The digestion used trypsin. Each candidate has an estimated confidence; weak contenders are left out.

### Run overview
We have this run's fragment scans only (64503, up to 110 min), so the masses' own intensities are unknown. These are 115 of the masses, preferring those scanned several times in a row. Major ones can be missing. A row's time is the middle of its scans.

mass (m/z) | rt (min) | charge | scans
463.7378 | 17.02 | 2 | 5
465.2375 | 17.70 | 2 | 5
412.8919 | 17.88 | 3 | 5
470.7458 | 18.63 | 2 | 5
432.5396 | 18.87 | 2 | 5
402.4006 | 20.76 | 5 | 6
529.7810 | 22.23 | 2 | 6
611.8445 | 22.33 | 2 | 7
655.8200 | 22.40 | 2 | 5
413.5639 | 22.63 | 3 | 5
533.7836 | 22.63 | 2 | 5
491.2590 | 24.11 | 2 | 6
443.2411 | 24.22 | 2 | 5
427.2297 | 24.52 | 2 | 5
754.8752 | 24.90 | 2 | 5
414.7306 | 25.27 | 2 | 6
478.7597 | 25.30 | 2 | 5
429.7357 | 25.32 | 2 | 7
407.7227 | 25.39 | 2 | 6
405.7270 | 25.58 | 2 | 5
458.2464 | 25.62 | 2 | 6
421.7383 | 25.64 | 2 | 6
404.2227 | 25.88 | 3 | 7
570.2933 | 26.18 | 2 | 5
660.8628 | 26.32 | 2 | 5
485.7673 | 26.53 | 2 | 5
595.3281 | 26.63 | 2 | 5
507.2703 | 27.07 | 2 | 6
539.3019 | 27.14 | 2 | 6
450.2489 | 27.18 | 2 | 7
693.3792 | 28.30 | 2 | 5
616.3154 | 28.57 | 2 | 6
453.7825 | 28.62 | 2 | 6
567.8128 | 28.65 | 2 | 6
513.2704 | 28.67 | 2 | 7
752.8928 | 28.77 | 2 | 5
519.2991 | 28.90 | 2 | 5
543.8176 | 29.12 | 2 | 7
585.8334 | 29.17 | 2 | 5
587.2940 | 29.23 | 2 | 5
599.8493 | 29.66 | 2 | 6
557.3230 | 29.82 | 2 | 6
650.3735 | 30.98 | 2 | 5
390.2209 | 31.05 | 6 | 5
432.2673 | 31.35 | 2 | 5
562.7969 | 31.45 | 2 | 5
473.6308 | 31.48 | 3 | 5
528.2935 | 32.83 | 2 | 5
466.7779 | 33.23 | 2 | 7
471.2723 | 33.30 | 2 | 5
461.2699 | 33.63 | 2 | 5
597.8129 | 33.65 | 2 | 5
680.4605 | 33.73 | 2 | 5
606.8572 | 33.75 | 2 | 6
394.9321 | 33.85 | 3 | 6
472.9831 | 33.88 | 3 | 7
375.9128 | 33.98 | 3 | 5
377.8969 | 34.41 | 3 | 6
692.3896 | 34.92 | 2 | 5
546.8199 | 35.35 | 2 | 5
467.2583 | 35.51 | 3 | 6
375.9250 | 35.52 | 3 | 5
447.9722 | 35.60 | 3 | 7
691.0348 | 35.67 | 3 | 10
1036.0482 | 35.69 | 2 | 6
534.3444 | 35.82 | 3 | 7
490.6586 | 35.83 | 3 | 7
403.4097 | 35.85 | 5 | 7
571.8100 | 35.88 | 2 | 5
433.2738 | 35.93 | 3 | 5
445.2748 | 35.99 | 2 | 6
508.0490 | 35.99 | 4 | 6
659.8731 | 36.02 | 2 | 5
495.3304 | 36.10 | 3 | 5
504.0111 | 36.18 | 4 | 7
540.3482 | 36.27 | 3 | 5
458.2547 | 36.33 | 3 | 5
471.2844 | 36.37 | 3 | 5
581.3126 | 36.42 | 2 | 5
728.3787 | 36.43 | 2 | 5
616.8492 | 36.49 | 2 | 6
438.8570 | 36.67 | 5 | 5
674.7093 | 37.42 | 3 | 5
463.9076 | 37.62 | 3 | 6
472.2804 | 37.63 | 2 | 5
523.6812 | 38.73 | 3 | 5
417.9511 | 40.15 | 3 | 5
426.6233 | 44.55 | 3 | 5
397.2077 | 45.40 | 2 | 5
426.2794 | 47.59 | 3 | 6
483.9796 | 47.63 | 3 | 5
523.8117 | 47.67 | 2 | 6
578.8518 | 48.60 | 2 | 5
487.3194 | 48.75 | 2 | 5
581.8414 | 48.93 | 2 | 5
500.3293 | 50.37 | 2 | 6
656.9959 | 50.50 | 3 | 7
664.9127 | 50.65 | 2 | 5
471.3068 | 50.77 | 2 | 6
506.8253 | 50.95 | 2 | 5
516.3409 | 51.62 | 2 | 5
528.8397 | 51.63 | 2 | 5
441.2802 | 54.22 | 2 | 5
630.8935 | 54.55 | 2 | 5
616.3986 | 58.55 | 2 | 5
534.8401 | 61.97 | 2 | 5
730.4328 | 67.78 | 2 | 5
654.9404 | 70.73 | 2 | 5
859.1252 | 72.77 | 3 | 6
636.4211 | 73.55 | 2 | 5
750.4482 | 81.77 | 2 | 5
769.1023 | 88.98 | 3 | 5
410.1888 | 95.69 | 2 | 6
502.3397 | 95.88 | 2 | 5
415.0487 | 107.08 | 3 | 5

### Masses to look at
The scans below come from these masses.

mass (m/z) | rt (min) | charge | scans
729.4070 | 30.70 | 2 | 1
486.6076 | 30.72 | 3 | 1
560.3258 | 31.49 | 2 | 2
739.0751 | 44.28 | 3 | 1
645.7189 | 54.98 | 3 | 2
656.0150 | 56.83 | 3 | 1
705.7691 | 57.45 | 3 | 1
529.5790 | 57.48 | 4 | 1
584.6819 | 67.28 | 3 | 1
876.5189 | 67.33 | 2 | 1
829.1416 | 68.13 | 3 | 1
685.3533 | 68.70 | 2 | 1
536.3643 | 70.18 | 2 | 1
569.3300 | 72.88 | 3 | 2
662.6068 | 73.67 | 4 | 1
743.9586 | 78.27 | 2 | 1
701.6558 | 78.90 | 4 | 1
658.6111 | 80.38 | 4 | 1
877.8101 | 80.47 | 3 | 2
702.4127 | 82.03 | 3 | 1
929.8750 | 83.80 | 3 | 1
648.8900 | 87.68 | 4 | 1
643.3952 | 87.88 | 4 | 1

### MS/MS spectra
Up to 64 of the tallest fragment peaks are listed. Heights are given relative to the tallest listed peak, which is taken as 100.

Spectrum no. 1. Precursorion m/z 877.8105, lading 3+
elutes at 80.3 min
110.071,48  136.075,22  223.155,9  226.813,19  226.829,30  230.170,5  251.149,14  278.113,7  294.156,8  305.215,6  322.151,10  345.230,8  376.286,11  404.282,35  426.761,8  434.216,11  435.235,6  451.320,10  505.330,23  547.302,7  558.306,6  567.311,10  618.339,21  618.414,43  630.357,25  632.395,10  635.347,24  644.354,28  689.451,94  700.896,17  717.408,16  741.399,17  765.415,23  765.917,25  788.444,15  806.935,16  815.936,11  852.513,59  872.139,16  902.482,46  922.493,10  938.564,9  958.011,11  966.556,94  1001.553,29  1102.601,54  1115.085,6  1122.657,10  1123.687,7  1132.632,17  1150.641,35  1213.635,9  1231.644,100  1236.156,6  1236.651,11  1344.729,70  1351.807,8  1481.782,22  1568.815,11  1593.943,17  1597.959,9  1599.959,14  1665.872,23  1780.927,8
Best hit: (tmtpro)-VTLAYNPSHLETVNAVALGMAR, 0.99
Annotation: y12 = 1231.644 | b6 = 966.556 | b4 = 689.451 | y13 = 1344.729 | b5 = 852.513 | y11 = 1102.601 | imm(H) = 110.071 | y9 = 902.482 | b3 = 618.414 | b8 = 1150.641 | b1 = 404.282 | y10 = 1001.553 | b9++ = 644.354 | b11++ isotope = 765.917 | b9-H2O++ = 635.347 | b2 = 505.330 | y16 = 1665.872 | b11++ = 765.415 | y14 = 1481.782 | imm(Y) = 136.075 | y6 = 618.339 | b10++ = 700.896 | y14++ = 741.399 | b8-H2O = 1132.632 | b12-H2O++ = 806.935 | y7 = 717.408 | prec-NH3+++ = 872.139 | y8 = 788.444 | int(HL) = 251.149 | a1 = 376.286 | b12++ = 815.936 | y15 = 1568.815 | y4 = 434.216 | b15++ = 958.011 | b14++ = 922.493 | int(PSH) = 322.151 | int(HL-CO) = 223.155 | a6 = 938.564 | y12-H2O = 1213.635 | y5 = 547.302 | int(YN) = 278.113 | whole tag = 305.215 | int(PSHL) = 435.235

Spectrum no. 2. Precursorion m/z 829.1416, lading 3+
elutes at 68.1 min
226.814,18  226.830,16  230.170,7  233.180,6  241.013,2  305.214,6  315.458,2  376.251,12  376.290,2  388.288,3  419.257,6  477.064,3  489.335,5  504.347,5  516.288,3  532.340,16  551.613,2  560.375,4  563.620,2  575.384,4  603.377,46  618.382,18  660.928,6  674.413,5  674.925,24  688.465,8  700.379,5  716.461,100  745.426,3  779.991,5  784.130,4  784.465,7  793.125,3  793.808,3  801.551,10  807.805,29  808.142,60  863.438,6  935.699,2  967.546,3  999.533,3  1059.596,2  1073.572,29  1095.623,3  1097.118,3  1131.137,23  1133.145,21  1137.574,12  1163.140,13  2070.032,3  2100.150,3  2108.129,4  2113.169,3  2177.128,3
Best hit: (tmtpro)-ALANEK(tmtpro)LPIYGTGM(ox)NIR, 0.90
Annotation: prec-CH4SO+++ isotope = 808.142 | prec-CH4SO+++ = 807.805 | y10-CH4SO = 1073.572 | b7++ = 674.925 | b6++ = 618.382 | y10 = 1137.574 | b1 = 376.251 | whole tag = 305.214 | y8-CH4SO = 863.438 | b2 = 489.335 | b9++ = 779.991 | b4 = 674.413 | b3 = 560.375

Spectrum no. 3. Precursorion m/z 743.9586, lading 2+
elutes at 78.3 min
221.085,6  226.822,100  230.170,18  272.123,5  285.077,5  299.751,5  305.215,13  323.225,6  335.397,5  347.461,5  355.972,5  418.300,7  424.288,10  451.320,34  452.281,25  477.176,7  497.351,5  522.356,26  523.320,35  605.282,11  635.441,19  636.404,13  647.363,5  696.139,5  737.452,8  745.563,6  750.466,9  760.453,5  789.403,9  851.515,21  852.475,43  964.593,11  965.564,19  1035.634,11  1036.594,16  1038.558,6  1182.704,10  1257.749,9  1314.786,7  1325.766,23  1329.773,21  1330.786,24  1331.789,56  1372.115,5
Best hit: (tmtpro)-FALTDIAK(tmtpro), 0.99
Annotation: b5 = 852.475 | b2 = 523.320 | y1 = 451.320 | y2 = 522.356 | b1 = 452.281 | y5 = 851.515 | y3 = 635.441 | b6 = 965.564 | b7 = 1036.594 | b3 = 636.404 | whole tag = 305.215 | y6 = 964.593 | y7 = 1035.634 | a1 = 424.288 | y4 = 750.466 | b4 = 737.452

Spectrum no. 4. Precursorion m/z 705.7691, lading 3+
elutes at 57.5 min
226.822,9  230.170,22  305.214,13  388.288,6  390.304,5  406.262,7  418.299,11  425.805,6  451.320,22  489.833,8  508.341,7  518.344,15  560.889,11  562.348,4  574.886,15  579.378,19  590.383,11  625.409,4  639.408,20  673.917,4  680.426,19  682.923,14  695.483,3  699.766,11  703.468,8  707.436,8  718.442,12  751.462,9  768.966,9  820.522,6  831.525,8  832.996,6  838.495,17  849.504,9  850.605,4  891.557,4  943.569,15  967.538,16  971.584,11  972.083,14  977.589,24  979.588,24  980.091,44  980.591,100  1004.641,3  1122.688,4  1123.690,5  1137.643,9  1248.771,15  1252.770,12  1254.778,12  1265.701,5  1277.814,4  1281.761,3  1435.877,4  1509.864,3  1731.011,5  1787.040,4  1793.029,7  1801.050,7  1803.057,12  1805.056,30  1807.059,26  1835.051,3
Best hit: (tmtpro)-LK(tmtpro)QGIESATQK(tmtpro), 0.99
Annotation: y1 = 451.320 | b6++ = 639.408 | y2 = 579.378 | y3 = 680.426 | y5 = 838.495 | y6 = 967.538 | b4++ = 518.344 | b5++ = 574.886 | b7++ = 682.923 | whole tag = 305.214 | b8++ = 718.442 | prec-H2O+++ = 699.766 | b1 = 418.299 | y8 = 1137.643 | y4 = 751.462 | b9++ = 768.966 | y10++ = 849.504 | b3++ = 489.833 | b10++ = 832.996 | b2++ = 425.805 | y9 = 1265.701 | a1 = 390.304 | b2 = 850.605 | y2-NH3 = 562.348 | b6 = 1277.814 | b8 = 1435.877 | b7-H2O++ = 673.917
Likely interfering peptide: (tmtpro)-TLALQAGK(tmtpro) (2+), giving y2 = 508.341 | b3 = 590.383 | b4 = 703.468 | y4 = 707.436 | y5 = 820.522 | b5 = 831.525 | y6 = 891.557 | y7 = 1004.641

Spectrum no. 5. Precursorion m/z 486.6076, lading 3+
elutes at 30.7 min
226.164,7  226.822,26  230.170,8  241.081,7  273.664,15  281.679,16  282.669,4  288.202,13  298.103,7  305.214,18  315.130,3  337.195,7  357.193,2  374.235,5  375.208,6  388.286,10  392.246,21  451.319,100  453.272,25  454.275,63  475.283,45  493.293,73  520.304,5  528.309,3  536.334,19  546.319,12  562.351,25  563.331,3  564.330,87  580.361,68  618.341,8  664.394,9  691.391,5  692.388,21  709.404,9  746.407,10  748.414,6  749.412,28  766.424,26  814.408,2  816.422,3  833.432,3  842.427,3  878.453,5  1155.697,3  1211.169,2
Best hit: (tmtpro)-STAQGEEK(tmtpro), 0.99
Annotation: y1 = 451.319 | b3 = 564.330 | b2 = 493.293 | y2 = 580.361 | b2-H2O = 475.283 | b5 = 749.412 | y4 = 766.424 | y2-H2O = 562.351 | b4 = 692.388 | b1 = 392.246 | a3 = 536.334 | whole tag = 305.214 | y2-H2O++ = 281.679 | b3-H2O = 546.319 | a4 = 664.394 | y3 = 709.404 | y1++ = 226.164 | y4-H2O = 748.414 | y3-H2O = 691.391 | b6 = 878.453 | int(QGE) = 315.130 | y2-NH3 = 563.331

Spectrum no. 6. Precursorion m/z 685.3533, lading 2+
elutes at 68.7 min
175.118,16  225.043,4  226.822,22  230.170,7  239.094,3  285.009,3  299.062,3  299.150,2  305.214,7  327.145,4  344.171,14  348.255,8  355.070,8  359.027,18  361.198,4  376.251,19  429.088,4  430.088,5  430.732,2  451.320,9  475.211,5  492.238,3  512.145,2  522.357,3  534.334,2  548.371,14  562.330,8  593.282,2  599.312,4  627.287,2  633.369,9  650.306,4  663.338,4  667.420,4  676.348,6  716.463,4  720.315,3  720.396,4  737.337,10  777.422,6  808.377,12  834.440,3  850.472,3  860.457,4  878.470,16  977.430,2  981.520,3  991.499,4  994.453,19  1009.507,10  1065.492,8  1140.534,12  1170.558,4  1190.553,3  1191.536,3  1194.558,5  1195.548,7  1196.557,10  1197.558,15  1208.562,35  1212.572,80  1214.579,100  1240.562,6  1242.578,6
Best hit: (tmtpro)-AWASGTMWR, 0.99
Annotation: y8 = 994.453 | b1 = 376.251 | y1 = 175.118 | b6 = 878.470 | y2-NH3 = 344.171 | y7 = 808.377 | b7 = 1009.507 | y6 = 737.337 | b3 = 633.369 | b2 = 562.330 | a1 = 348.255 | whole tag = 305.214 | prec-H2O++ = 676.348 | b5 = 777.422 | y3-NH3 = 475.211 | b6-H2O = 860.457 | b4 = 720.396 | b7-H2O = 991.499 | y5 = 650.306 | y2 = 361.198 | y3 = 492.238 | a6 = 850.472 | a7 = 981.520 | y6-NH3 = 720.315 | y4 = 593.282 | a2 = 534.334 | y8-NH3 = 977.430

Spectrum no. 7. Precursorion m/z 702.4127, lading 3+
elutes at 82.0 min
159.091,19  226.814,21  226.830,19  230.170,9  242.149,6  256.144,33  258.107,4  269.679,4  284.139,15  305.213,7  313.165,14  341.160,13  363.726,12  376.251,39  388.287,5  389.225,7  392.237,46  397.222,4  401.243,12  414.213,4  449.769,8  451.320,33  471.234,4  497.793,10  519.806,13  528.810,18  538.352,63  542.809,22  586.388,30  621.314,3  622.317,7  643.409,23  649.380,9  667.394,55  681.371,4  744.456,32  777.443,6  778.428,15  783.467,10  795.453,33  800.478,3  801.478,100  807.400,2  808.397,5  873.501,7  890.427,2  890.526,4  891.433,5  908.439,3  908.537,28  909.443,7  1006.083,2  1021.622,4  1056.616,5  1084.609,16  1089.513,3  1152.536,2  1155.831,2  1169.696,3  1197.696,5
Best hit: (tmtpro)-APIGTGPWILQESK(tmtpro), 0.99
Annotation: b6 = 801.478 | y2 = 538.352 | y3 = 667.394 | b1 = 376.251 | y4 = 795.453 | int(PW-CO) = 256.144 | y1 = 451.320 | b5 = 744.456 | b3 = 586.388 | y5 = 908.537 | b4 = 643.409 | imm(W) = 159.091 | b8 = 1084.609 | int(PW) = 284.139 | y4-NH3 = 778.428 | int(GPW) = 341.160 | b6-H2O = 783.467 | y3-H2O = 649.380 | whole tag = 305.213 | y4-H2O++ = 389.225 | y4-H2O = 777.443 | int(LQ) = 242.149 | a8 = 1056.616 | b9 = 1197.696 | y6 = 1021.622 | int(QE) = 258.107 | int(PWI) = 397.222 | y2++ = 269.679 | y5-H2O = 890.526 | a9 = 1169.696

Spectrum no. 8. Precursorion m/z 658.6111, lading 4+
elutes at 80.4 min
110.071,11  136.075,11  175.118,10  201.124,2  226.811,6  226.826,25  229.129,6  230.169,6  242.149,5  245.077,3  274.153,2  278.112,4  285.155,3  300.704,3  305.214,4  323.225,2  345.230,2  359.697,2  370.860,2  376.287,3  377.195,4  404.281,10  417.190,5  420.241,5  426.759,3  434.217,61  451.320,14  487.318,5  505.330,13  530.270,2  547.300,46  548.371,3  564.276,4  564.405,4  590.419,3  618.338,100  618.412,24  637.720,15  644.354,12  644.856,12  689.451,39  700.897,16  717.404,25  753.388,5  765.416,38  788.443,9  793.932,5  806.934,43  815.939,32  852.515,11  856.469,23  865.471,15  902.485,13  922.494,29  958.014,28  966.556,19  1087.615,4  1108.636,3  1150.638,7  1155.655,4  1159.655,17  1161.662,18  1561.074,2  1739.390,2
The same neutral mass as scan 1, at another charge and at about the same time. Recurring here: scan 1's b14++, b15++, y4, y5, y6, y7, y8 and y9.
Best hit: (tmtpro)-VTLAYNPSHLETVNAVALGMAR, 0.99
Annotation: y6 = 618.338 | y4 = 434.217 | y5 = 547.300 | b12-H2O++ = 806.934 | b4 = 689.451 | b11++ = 765.416 | b12++ = 815.939 | b14++ = 922.494 | b15++ = 958.014 | y7 = 717.404 | b3 = 618.412 | b13-H2O++ = 856.469 | b6 = 966.556 | b10++ = 700.897 | b13++ = 865.471 | b2 = 505.330 | y9 = 902.485 | b9++ = 644.354 | b9++ isotope = 644.856 | imm(Y) = 136.075 | imm(H) = 110.071 | b5 = 852.515 | b1 = 404.281 | y1 = 175.118 | y8 = 788.443 | b8 = 1150.638 | y2-NH3 = 229.129 | y4-NH3 = 417.190 | int(AVA) = 242.149 | b2-H2O = 487.318 | int(PSHLE) = 564.276 | y3 = 377.195 | int(YN) = 278.112 | whole tag = 305.214 | a3 = 590.419 | a1 = 376.287 | int(VNA) = 285.155 | int(TV) = 201.124 | y5++ = 274.153 | y5-NH3 = 530.270

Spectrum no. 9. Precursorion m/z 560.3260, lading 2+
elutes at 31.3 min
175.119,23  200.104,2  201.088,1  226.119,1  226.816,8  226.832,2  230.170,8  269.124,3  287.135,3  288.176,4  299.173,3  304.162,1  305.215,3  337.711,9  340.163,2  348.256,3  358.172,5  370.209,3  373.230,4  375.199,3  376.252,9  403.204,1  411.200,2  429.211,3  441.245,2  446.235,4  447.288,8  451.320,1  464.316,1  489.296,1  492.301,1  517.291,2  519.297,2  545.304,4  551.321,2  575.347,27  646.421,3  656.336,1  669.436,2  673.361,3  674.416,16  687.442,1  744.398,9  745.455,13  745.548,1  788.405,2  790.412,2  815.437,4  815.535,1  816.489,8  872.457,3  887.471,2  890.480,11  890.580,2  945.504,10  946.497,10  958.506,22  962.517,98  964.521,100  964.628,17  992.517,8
Best hit: (tmtpro)-AAQVAAER, 0.99
Annotation: b3 = 575.347 | y1 = 175.119 | b4 = 674.416 | b5 = 745.455 | b1 = 376.252 | y7 = 744.398 | b6 = 816.489 | b2 = 447.288 | y3-NH3 = 358.172 | y4 = 446.235 | y5 = 545.304 | y2-NH3 = 287.135 | a1 = 348.256 | y4-NH3 = 429.211 | a4 = 646.421 | whole tag = 305.215 | y3 = 375.199 | y6 = 673.361 | int(AQV) = 299.173 | int(AQVA) = 370.209 | prec-H2O++ = 551.321 | y2 = 304.162 | y6-NH3 = 656.336

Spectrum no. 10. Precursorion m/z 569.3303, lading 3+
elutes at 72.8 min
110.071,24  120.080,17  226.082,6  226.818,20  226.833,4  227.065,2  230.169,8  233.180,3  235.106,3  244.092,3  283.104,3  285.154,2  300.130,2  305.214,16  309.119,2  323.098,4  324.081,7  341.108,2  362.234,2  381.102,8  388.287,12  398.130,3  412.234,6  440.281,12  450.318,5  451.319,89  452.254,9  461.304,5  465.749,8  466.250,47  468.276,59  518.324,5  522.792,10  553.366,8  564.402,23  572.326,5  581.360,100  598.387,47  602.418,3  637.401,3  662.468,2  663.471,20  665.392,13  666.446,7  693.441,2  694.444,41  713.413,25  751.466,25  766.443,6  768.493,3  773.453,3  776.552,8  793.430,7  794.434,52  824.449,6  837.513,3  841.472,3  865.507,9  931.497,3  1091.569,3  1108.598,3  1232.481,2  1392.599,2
Best hit: (tmtpro)-YLLGNQDFK(tmtpro), 0.99
Annotation: b2 = 581.360 | y1 = 451.319 | b1 = 468.276 | y2 = 598.387 | b3 = 694.444 | b4 = 751.466 | y3 = 713.413 | imm(F) = 120.080 | whole tag = 305.214 | a1 = 440.281 | b5 = 865.507 | a2 = 553.366 | a3 = 666.446 | y4-NH3 = 824.449 | y4-H2O++ = 412.234 | int(QD) = 244.092 | a5 = 837.513 | y4 = 841.472 | b7-NH3 = 1091.569 | b7 = 1108.598 | int(LGN) = 285.154 | int(GNQ) = 300.130

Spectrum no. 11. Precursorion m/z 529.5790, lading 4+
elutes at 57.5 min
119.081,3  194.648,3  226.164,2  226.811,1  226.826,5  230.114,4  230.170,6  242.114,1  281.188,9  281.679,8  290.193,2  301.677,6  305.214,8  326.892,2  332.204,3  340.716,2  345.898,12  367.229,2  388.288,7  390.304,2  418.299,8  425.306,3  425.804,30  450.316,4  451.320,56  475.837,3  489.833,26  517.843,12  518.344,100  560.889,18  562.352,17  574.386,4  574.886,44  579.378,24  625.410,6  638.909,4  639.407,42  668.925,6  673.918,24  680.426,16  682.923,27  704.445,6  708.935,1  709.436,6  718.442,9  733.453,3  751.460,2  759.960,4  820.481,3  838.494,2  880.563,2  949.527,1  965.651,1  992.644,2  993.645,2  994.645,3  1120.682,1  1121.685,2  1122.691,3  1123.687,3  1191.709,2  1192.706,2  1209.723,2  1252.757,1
Same neutral mass as scan 4, at another charge and at about the same time. Recurring here: that scan's b6++, b7++, b8++, y1, y2, y3, y4 and y5.
Best hit: (tmtpro)-LK(tmtpro)QGIESATQK(tmtpro), 0.99
Annotation: b4++ = 518.344 | y1 = 451.320 | b5++ = 574.886 | b6++ = 639.407 | b2++ = 425.804 | b7++ = 682.923 | b3++ = 489.833 | b7-H2O++ = 673.918 | y2 = 579.378 | y2-NH3 = 562.352 | y3 = 680.426 | b8++ = 718.442 | y2-NH3++ = 281.679 | b1 = 418.299 | whole tag = 305.214 | b8-H2O++ = 709.436 | int(TQ) = 230.114 | b9-H2O++ = 759.960 | y4-H2O = 733.453 | y5-H2O = 820.481 | y3-NH3++ = 332.204 | y2++ = 290.193 | y3++ = 340.716 | y1++ = 226.164 | y4-H2O++ = 367.229 | y4 = 751.460 | a1 = 390.304 | y5 = 838.494 | y6-H2O = 949.527

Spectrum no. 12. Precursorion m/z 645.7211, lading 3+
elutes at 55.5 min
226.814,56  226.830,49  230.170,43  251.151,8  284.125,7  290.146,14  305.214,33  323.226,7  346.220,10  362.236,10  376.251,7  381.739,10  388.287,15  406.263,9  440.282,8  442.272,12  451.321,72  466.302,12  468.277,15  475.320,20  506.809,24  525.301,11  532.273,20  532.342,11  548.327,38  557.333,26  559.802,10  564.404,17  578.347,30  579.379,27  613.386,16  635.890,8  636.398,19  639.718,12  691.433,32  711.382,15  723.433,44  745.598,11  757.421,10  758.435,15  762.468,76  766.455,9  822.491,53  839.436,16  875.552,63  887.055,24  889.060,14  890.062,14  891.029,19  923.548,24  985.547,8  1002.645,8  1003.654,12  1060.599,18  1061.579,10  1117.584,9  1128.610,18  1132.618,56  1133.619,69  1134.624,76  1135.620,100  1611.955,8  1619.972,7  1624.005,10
Best hit: (tmtpro)-TTALALHTVSGQK(tmtpro), 0.99
Annotation: b5 = 762.468 | y1 = 451.321 | b6 = 875.552 | y4 = 723.433 | b8-H2O++ = 548.327 | whole tag = 305.214 | b4 = 691.433 | b3 = 578.347 | y2 = 579.379 | b8++ = 557.333 | y6 = 923.548 | b7++ = 506.809 | y3 = 636.398 | y7 = 1060.599 | prec-H2O+++ = 639.718 | b1 = 406.263

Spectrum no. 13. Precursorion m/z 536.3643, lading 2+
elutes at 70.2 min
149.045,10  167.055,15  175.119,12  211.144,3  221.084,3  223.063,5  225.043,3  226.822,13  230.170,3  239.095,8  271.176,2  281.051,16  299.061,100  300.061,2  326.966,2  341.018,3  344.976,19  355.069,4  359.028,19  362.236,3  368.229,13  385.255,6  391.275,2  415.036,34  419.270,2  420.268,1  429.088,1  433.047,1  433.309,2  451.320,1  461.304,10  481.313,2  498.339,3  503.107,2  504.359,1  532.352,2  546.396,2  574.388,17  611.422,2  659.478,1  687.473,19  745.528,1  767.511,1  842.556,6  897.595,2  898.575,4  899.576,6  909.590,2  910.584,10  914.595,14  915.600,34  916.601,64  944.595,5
Best hit: (tmtpro)-GVILPLR, 0.99
Annotation: b4 = 687.473 | b3 = 574.388 | y3-NH3 = 368.229 | y1 = 175.119 | b2 = 461.304 | y3 = 385.255 | b1 = 362.236 | y4 = 498.339 | y5 = 611.422 | y4-NH3 = 481.313 | a2 = 433.309 | a3 = 546.396 | y2-NH3 = 271.176 | a4 = 659.478

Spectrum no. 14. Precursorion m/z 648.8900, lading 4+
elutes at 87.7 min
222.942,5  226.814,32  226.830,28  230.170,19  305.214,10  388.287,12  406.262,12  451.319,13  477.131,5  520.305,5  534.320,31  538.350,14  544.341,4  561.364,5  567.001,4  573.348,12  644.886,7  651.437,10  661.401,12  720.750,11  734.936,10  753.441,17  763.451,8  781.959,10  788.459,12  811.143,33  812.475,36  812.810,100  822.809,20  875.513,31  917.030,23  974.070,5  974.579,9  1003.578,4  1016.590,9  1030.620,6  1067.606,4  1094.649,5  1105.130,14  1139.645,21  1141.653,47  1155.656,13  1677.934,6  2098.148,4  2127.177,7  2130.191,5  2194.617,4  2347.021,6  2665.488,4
Best hit: (tmtpro)-TQLIDVIAEK(tmtpro)AELSK(tmtpro) and a sodium ion in place of a proton (+21.982 Da), position not fixed by the fragments, 0.90
Annotation: b5 = 875.513 | b2 = 534.320 | y11++ = 917.030 | y8++ = 753.441 | y2 = 538.350 | y1 = 451.319 | b1 = 406.262 | y10+++ = 573.348 | y3 = 651.437 | whole tag = 305.214 | b6 = 974.579 | y4-NH3 = 763.451

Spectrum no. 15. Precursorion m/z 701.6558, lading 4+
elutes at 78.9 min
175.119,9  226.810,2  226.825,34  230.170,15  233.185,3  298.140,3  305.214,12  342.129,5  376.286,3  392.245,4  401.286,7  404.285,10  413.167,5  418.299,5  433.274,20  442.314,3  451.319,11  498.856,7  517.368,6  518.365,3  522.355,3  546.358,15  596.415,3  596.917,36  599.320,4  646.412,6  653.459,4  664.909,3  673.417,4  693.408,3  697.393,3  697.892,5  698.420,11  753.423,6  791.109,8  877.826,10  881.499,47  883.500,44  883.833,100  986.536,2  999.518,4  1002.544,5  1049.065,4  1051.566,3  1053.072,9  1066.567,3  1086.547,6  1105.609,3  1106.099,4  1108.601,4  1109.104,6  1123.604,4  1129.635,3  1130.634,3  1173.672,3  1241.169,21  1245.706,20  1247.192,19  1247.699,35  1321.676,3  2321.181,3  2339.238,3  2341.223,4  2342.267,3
Best hit: (tmtpro)-M(ox)FITGESPDEALPVLK(tmtpro)K(tmtpro), 0.90
Annotation: y5++ = 596.917 | whole tag = 305.214 | y1 = 451.319 | y3++ = 498.856 | b7 = 1086.547 | b6 = 999.518 | y6++ = 653.459 | b2 = 599.320 | y2++ = 442.314

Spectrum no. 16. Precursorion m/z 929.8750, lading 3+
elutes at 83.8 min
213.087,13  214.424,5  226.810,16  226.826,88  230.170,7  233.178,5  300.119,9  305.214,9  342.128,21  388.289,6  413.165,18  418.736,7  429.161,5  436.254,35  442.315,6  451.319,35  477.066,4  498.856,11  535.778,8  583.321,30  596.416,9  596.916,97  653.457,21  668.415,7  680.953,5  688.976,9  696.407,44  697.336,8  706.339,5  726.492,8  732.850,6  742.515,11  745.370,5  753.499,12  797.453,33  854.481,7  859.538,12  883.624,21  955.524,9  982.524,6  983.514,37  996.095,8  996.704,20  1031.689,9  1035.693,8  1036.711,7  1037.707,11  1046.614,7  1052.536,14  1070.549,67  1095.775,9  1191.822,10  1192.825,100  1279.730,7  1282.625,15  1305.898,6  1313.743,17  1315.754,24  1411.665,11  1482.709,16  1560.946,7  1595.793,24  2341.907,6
Compared with scan 15, the neutral mass is about 15.99 Da lighter. The peaks in common include that scan's y1, y2++, y3++, y5++ and y6++. Moved by the same mass: that scan's b2 to 583.321, b6 to 983.514, b7 to 1070.549.
Best hit: (tmtpro)-MFITGESPDEALPVLK(tmtpro)K(tmtpro), 0.99
Annotation: y5 = 1192.825 | y5++ = 596.916 | b7 = 1070.549 | b3 = 696.407 | b6 = 983.514 | b1 = 436.254 | y1 = 451.319 | b4 = 797.453 | b2 = 583.321 | b12 = 1595.793 | y2 = 883.624 | int(PDE) = 342.128 | y6++ = 653.457 | y3 = 996.704 | int(PDEA) = 413.165 | b11 = 1482.709 | b9 = 1282.625 | b7-H2O = 1052.536 | int(PD) = 213.087 | y8++ = 753.499 | y10++ = 859.538 | b10 = 1411.665 | int(PVLK(tmtpro)) = 742.515 | y3++ = 498.856 | y4 = 1095.775 | int(SPD) = 300.119 | whole tag = 305.214 | y7++ = 688.976 | a6 = 955.524 | b5 = 854.481 | y14++ = 1046.614 | a3 = 668.415 | y2++ = 442.315 | y6 = 1305.898 | int(ESPD) = 429.161

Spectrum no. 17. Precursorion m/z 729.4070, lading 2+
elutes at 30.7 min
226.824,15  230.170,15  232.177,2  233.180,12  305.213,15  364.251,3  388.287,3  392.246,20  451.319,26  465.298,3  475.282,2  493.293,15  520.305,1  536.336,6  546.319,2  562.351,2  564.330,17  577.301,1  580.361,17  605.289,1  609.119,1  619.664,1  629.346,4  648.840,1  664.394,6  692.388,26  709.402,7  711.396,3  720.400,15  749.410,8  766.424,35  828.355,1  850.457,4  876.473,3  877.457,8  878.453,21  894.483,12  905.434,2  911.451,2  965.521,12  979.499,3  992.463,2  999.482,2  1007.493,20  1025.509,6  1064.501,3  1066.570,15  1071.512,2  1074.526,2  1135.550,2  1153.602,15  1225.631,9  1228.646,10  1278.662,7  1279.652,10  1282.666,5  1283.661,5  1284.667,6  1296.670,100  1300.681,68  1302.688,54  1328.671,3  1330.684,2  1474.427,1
Same neutral mass as scan 5, at another charge and at about the same time. The peaks in common include scan 5's b3, b4, b5, b6, y1, y2, y3 and y4.
Best hit: (tmtpro)-STAQGEEK(tmtpro), 0.99
Annotation: y4 = 766.424 | b4 = 692.388 | y1 = 451.319 | b6 = 878.453 | b7 = 1007.493 | b1 = 392.246 | y2 = 580.361 | b3 = 564.330 | prec-H2O++ = 720.400 | y7 = 1066.570 | whole tag = 305.213 | b2 = 493.293 | y5 = 894.483 | y6 = 965.521 | y5-NH3 = 877.457 | b5 = 749.410 | y3 = 709.402 | a4 = 664.394 | a3 = 536.336 | a6 = 850.457 | a7 = 979.499 | y5-H2O = 876.473 | a2 = 465.298 | a1 = 364.251 | b2-H2O = 475.282 | b3-H2O = 546.319 | y2-H2O = 562.351

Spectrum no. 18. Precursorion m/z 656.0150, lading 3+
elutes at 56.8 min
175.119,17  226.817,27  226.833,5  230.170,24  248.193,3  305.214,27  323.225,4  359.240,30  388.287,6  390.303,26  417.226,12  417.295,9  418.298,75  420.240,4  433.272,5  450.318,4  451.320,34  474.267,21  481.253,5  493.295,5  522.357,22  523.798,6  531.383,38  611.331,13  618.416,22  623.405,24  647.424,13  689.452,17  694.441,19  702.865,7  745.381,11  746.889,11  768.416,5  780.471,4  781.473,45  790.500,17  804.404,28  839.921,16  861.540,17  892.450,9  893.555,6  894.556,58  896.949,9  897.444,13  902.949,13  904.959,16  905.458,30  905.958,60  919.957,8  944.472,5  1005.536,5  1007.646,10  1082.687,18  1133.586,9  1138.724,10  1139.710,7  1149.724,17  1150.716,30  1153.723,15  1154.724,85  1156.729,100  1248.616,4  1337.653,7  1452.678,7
Best hit: (tmtpro)-QERDQLFVGDDAIR, 0.99
Annotation: y3 = 359.240 | b11++ = 804.404 | whole tag = 305.214 | y4 = 474.267 | y1 = 175.119 | b12++ = 839.921 | b7++ = 611.331 | b4++ = 417.226 | y7 = 745.381 | b10++ = 746.889 | y8 = 892.450 | y10 = 1133.586 | y12++ = 702.865 | b5++ = 481.253 | y9 = 1005.536 | b5-NH3 = 944.472 | b1 = 433.272 | y11 = 1248.616
Likely interfering peptide: (tmtpro)-IISATAK(tmtpro) (2+), giving y1 = 451.320 | y2 = 522.357 | b2 = 531.383 | b3 = 618.416 | y3 = 623.405 | b4 = 689.452 | y4 = 694.441 | y5 = 781.473 | b5 = 790.500 | b6 = 861.540 | y6 = 894.556

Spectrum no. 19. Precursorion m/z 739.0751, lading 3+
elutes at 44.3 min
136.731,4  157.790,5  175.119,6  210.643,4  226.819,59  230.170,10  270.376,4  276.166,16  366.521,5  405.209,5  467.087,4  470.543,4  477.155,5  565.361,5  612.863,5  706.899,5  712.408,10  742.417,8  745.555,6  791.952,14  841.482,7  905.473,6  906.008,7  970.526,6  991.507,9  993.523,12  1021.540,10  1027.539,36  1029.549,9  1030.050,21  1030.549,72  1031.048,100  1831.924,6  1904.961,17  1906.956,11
Best hit: (tmtpro)-TEQEK(tmtpro)TSAVVEETR, 0.99
Annotation: y2 = 276.166 | b9++ = 791.952 | y10++ = 712.408 | y9 = 991.507 | b8++ = 742.417 | b11++ = 906.008 | b10++ = 841.482 | y13++ = 905.473 | y1 = 175.119 | b12++ = 970.526 | b7++ = 706.899 | y3 = 405.209 | b5++ = 612.863

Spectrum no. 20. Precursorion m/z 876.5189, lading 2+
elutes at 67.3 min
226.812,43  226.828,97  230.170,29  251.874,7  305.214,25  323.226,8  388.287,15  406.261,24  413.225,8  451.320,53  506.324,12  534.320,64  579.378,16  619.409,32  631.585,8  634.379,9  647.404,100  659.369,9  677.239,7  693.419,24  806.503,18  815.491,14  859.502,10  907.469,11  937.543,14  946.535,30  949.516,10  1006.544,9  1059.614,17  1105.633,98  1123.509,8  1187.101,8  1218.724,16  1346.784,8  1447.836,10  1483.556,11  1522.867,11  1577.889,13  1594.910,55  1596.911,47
Best hit: (tmtpro)-TQLPAMLNQK(tmtpro), 0.99
Annotation: b3 = 647.404 | y7 = 1105.633 | b2 = 534.320 | y1 = 451.320 | a3 = 619.409 | b6 = 946.535 | whole tag = 305.214 | y3 = 693.419 | b1 = 406.261 | y4 = 806.503 | b7 = 1059.614 | y2 = 579.378 | y8 = 1218.724 | b5 = 815.491 | y5 = 937.543 | a2 = 506.324 | y9 = 1346.784

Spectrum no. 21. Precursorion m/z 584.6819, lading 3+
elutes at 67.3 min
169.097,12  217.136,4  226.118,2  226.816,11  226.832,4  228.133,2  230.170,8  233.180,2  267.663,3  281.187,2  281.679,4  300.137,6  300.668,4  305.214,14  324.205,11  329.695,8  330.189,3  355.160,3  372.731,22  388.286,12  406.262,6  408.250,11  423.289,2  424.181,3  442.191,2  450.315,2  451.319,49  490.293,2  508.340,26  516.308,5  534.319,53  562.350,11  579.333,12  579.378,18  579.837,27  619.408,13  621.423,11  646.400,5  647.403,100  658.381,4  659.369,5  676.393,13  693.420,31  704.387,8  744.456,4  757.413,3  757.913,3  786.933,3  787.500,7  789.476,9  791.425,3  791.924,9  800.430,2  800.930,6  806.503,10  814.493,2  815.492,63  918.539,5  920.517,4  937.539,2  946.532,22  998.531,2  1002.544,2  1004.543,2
The same neutral mass as scan 20, at another charge and at about the same time. Shared peaks include scan 20's b3, b5, b6, y1, y2, y3, y4 and y5.
Best hit: (tmtpro)-TQLPAMLNQK(tmtpro), 0.99
Annotation: b3 = 647.403 | b5 = 815.492 | b2 = 534.319 | y1 = 451.319 | y3 = 693.420 | b6 = 946.532 | y2 = 579.378 | whole tag = 305.214 | a3 = 619.408 | y3-NH3 = 676.393 | int(PA) = 169.097 | y2-NH3 = 562.350 | y4 = 806.503 | y4-NH3 = 789.476 | a5 = 787.500 | b1 = 406.262 | int(PAM) = 300.137 | a6 = 918.539 | b2-H2O = 516.308 | b4 = 744.456 | y5-NH3 = 920.517 | y2-NH3++ = 281.679 | int(LN) = 228.133 | y5 = 937.539

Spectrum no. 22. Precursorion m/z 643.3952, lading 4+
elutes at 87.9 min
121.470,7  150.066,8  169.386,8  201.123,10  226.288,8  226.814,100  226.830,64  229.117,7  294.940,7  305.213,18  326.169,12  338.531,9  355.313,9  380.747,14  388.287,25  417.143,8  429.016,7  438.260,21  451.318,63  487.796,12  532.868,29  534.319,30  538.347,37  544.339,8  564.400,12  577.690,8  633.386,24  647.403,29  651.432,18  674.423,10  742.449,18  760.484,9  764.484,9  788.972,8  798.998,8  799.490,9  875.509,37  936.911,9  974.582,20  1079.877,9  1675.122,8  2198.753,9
Relative to scan 14, the neutral mass is about 21.98 Da lighter. Shared peaks include that scan's b2, b5, b6, y1, y2 and y3. Shifted by that mass, divided by the ion's charge: scan 14's y8++ to 742.449.
Best hit: (tmtpro)-TQLIDVIAEK(tmtpro)AELSK(tmtpro), 0.99
Annotation: y1 = 451.318 | y2 = 538.347 | b5 = 875.509 | b2 = 534.319 | b3 = 647.403 | int(AEK(tmtpro)) = 633.386 | b6 = 974.582 | y8++ = 742.449 | y3 = 651.432 | whole tag = 305.213 | b4 = 760.484 | y9++ = 798.998

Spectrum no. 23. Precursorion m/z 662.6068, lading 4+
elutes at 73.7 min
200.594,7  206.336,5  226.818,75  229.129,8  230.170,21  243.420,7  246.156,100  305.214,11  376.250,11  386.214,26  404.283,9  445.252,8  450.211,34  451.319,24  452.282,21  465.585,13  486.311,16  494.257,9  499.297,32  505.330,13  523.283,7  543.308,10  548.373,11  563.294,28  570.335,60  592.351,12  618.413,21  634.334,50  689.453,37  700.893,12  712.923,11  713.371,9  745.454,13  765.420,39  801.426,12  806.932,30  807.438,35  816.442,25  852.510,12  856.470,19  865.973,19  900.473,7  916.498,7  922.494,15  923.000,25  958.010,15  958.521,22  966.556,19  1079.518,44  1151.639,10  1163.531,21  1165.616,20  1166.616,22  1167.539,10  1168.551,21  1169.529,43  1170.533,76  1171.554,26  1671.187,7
Against scan 8, the neutral mass is about 15.98 Da heavier. Shared peaks include that scan's b3, b4, b5, b6, b10++, b11++, b14++ and b15++. Moved by the same mass: that scan's y4 to 450.211, y5 to 563.294, y6 to 634.334.
Best hit: (tmtpro)-VTLAYNPSHLETVNAVALGM(ox)AR, 0.99
Annotation: y2 = 246.156 | y6-CH4SO = 570.335 | y6 = 634.334 | b11++ = 765.420 | b4 = 689.453 | b12-NH3++ = 807.438 | y4 = 450.211 | y5-CH4SO = 499.297 | b12-H2O++ = 806.932 | y5 = 563.294 | y4-CH4SO = 386.214 | b14++ isotope = 923.000 | b3 = 618.413 | b6 = 966.556 | b13-H2O++ = 856.470 | b14++ = 922.494 | b15++ = 958.010 | b2 = 505.330 | b5 = 852.510 | b10++ = 700.893 | whole tag = 305.214 | b1 = 404.283 | y2-NH3 = 229.129

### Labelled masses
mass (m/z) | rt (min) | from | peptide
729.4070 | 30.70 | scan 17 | (tmtpro)-STAQGEEK(tmtpro)
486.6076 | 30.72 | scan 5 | (tmtpro)-STAQGEEK(tmtpro)
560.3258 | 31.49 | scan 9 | (tmtpro)-AAQVAAER
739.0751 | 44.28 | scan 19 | (tmtpro)-TEQEK(tmtpro)TSAVVEETR
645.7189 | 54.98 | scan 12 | (tmtpro)-TTALALHTVSGQK(tmtpro)
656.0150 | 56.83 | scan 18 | (tmtpro)-QERDQLFVGDDAIR
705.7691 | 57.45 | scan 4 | (tmtpro)-LK(tmtpro)QGIESATQK(tmtpro)
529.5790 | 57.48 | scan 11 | (tmtpro)-LK(tmtpro)QGIESATQK(tmtpro)
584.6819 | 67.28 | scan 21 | (tmtpro)-TQLPAMLNQK(tmtpro)
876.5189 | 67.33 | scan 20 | (tmtpro)-TQLPAMLNQK(tmtpro)
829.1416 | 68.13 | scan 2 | (tmtpro)-ALANEK(tmtpro)LPIYGTGM(ox)NIR
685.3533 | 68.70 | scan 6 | (tmtpro)-AWASGTMWR
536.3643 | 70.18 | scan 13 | (tmtpro)-GVILPLR
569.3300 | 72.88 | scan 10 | (tmtpro)-YLLGNQDFK(tmtpro)
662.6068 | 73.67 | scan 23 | (tmtpro)-VTLAYNPSHLETVNAVALGM(ox)AR
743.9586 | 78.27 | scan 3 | (tmtpro)-FALTDIAK(tmtpro)
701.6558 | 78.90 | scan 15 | (tmtpro)-M(ox)FITGESPDEALPVLK(tmtpro)K(tmtpro)
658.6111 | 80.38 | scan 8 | (tmtpro)-VTLAYNPSHLETVNAVALGMAR
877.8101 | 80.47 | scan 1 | (tmtpro)-VTLAYNPSHLETVNAVALGMAR
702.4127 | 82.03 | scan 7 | (tmtpro)-APIGTGPWILQESK(tmtpro)
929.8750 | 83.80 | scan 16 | (tmtpro)-MFITGESPDEALPVLK(tmtpro)K(tmtpro)
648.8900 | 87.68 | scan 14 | (tmtpro)-TQLIDVIAEK(tmtpro)AELSK(tmtpro) + a sodium ion in place of a proton (+21.982 Da) (site open)
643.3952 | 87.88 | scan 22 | (tmtpro)-TQLIDVIAEK(tmtpro)AELSK(tmtpro)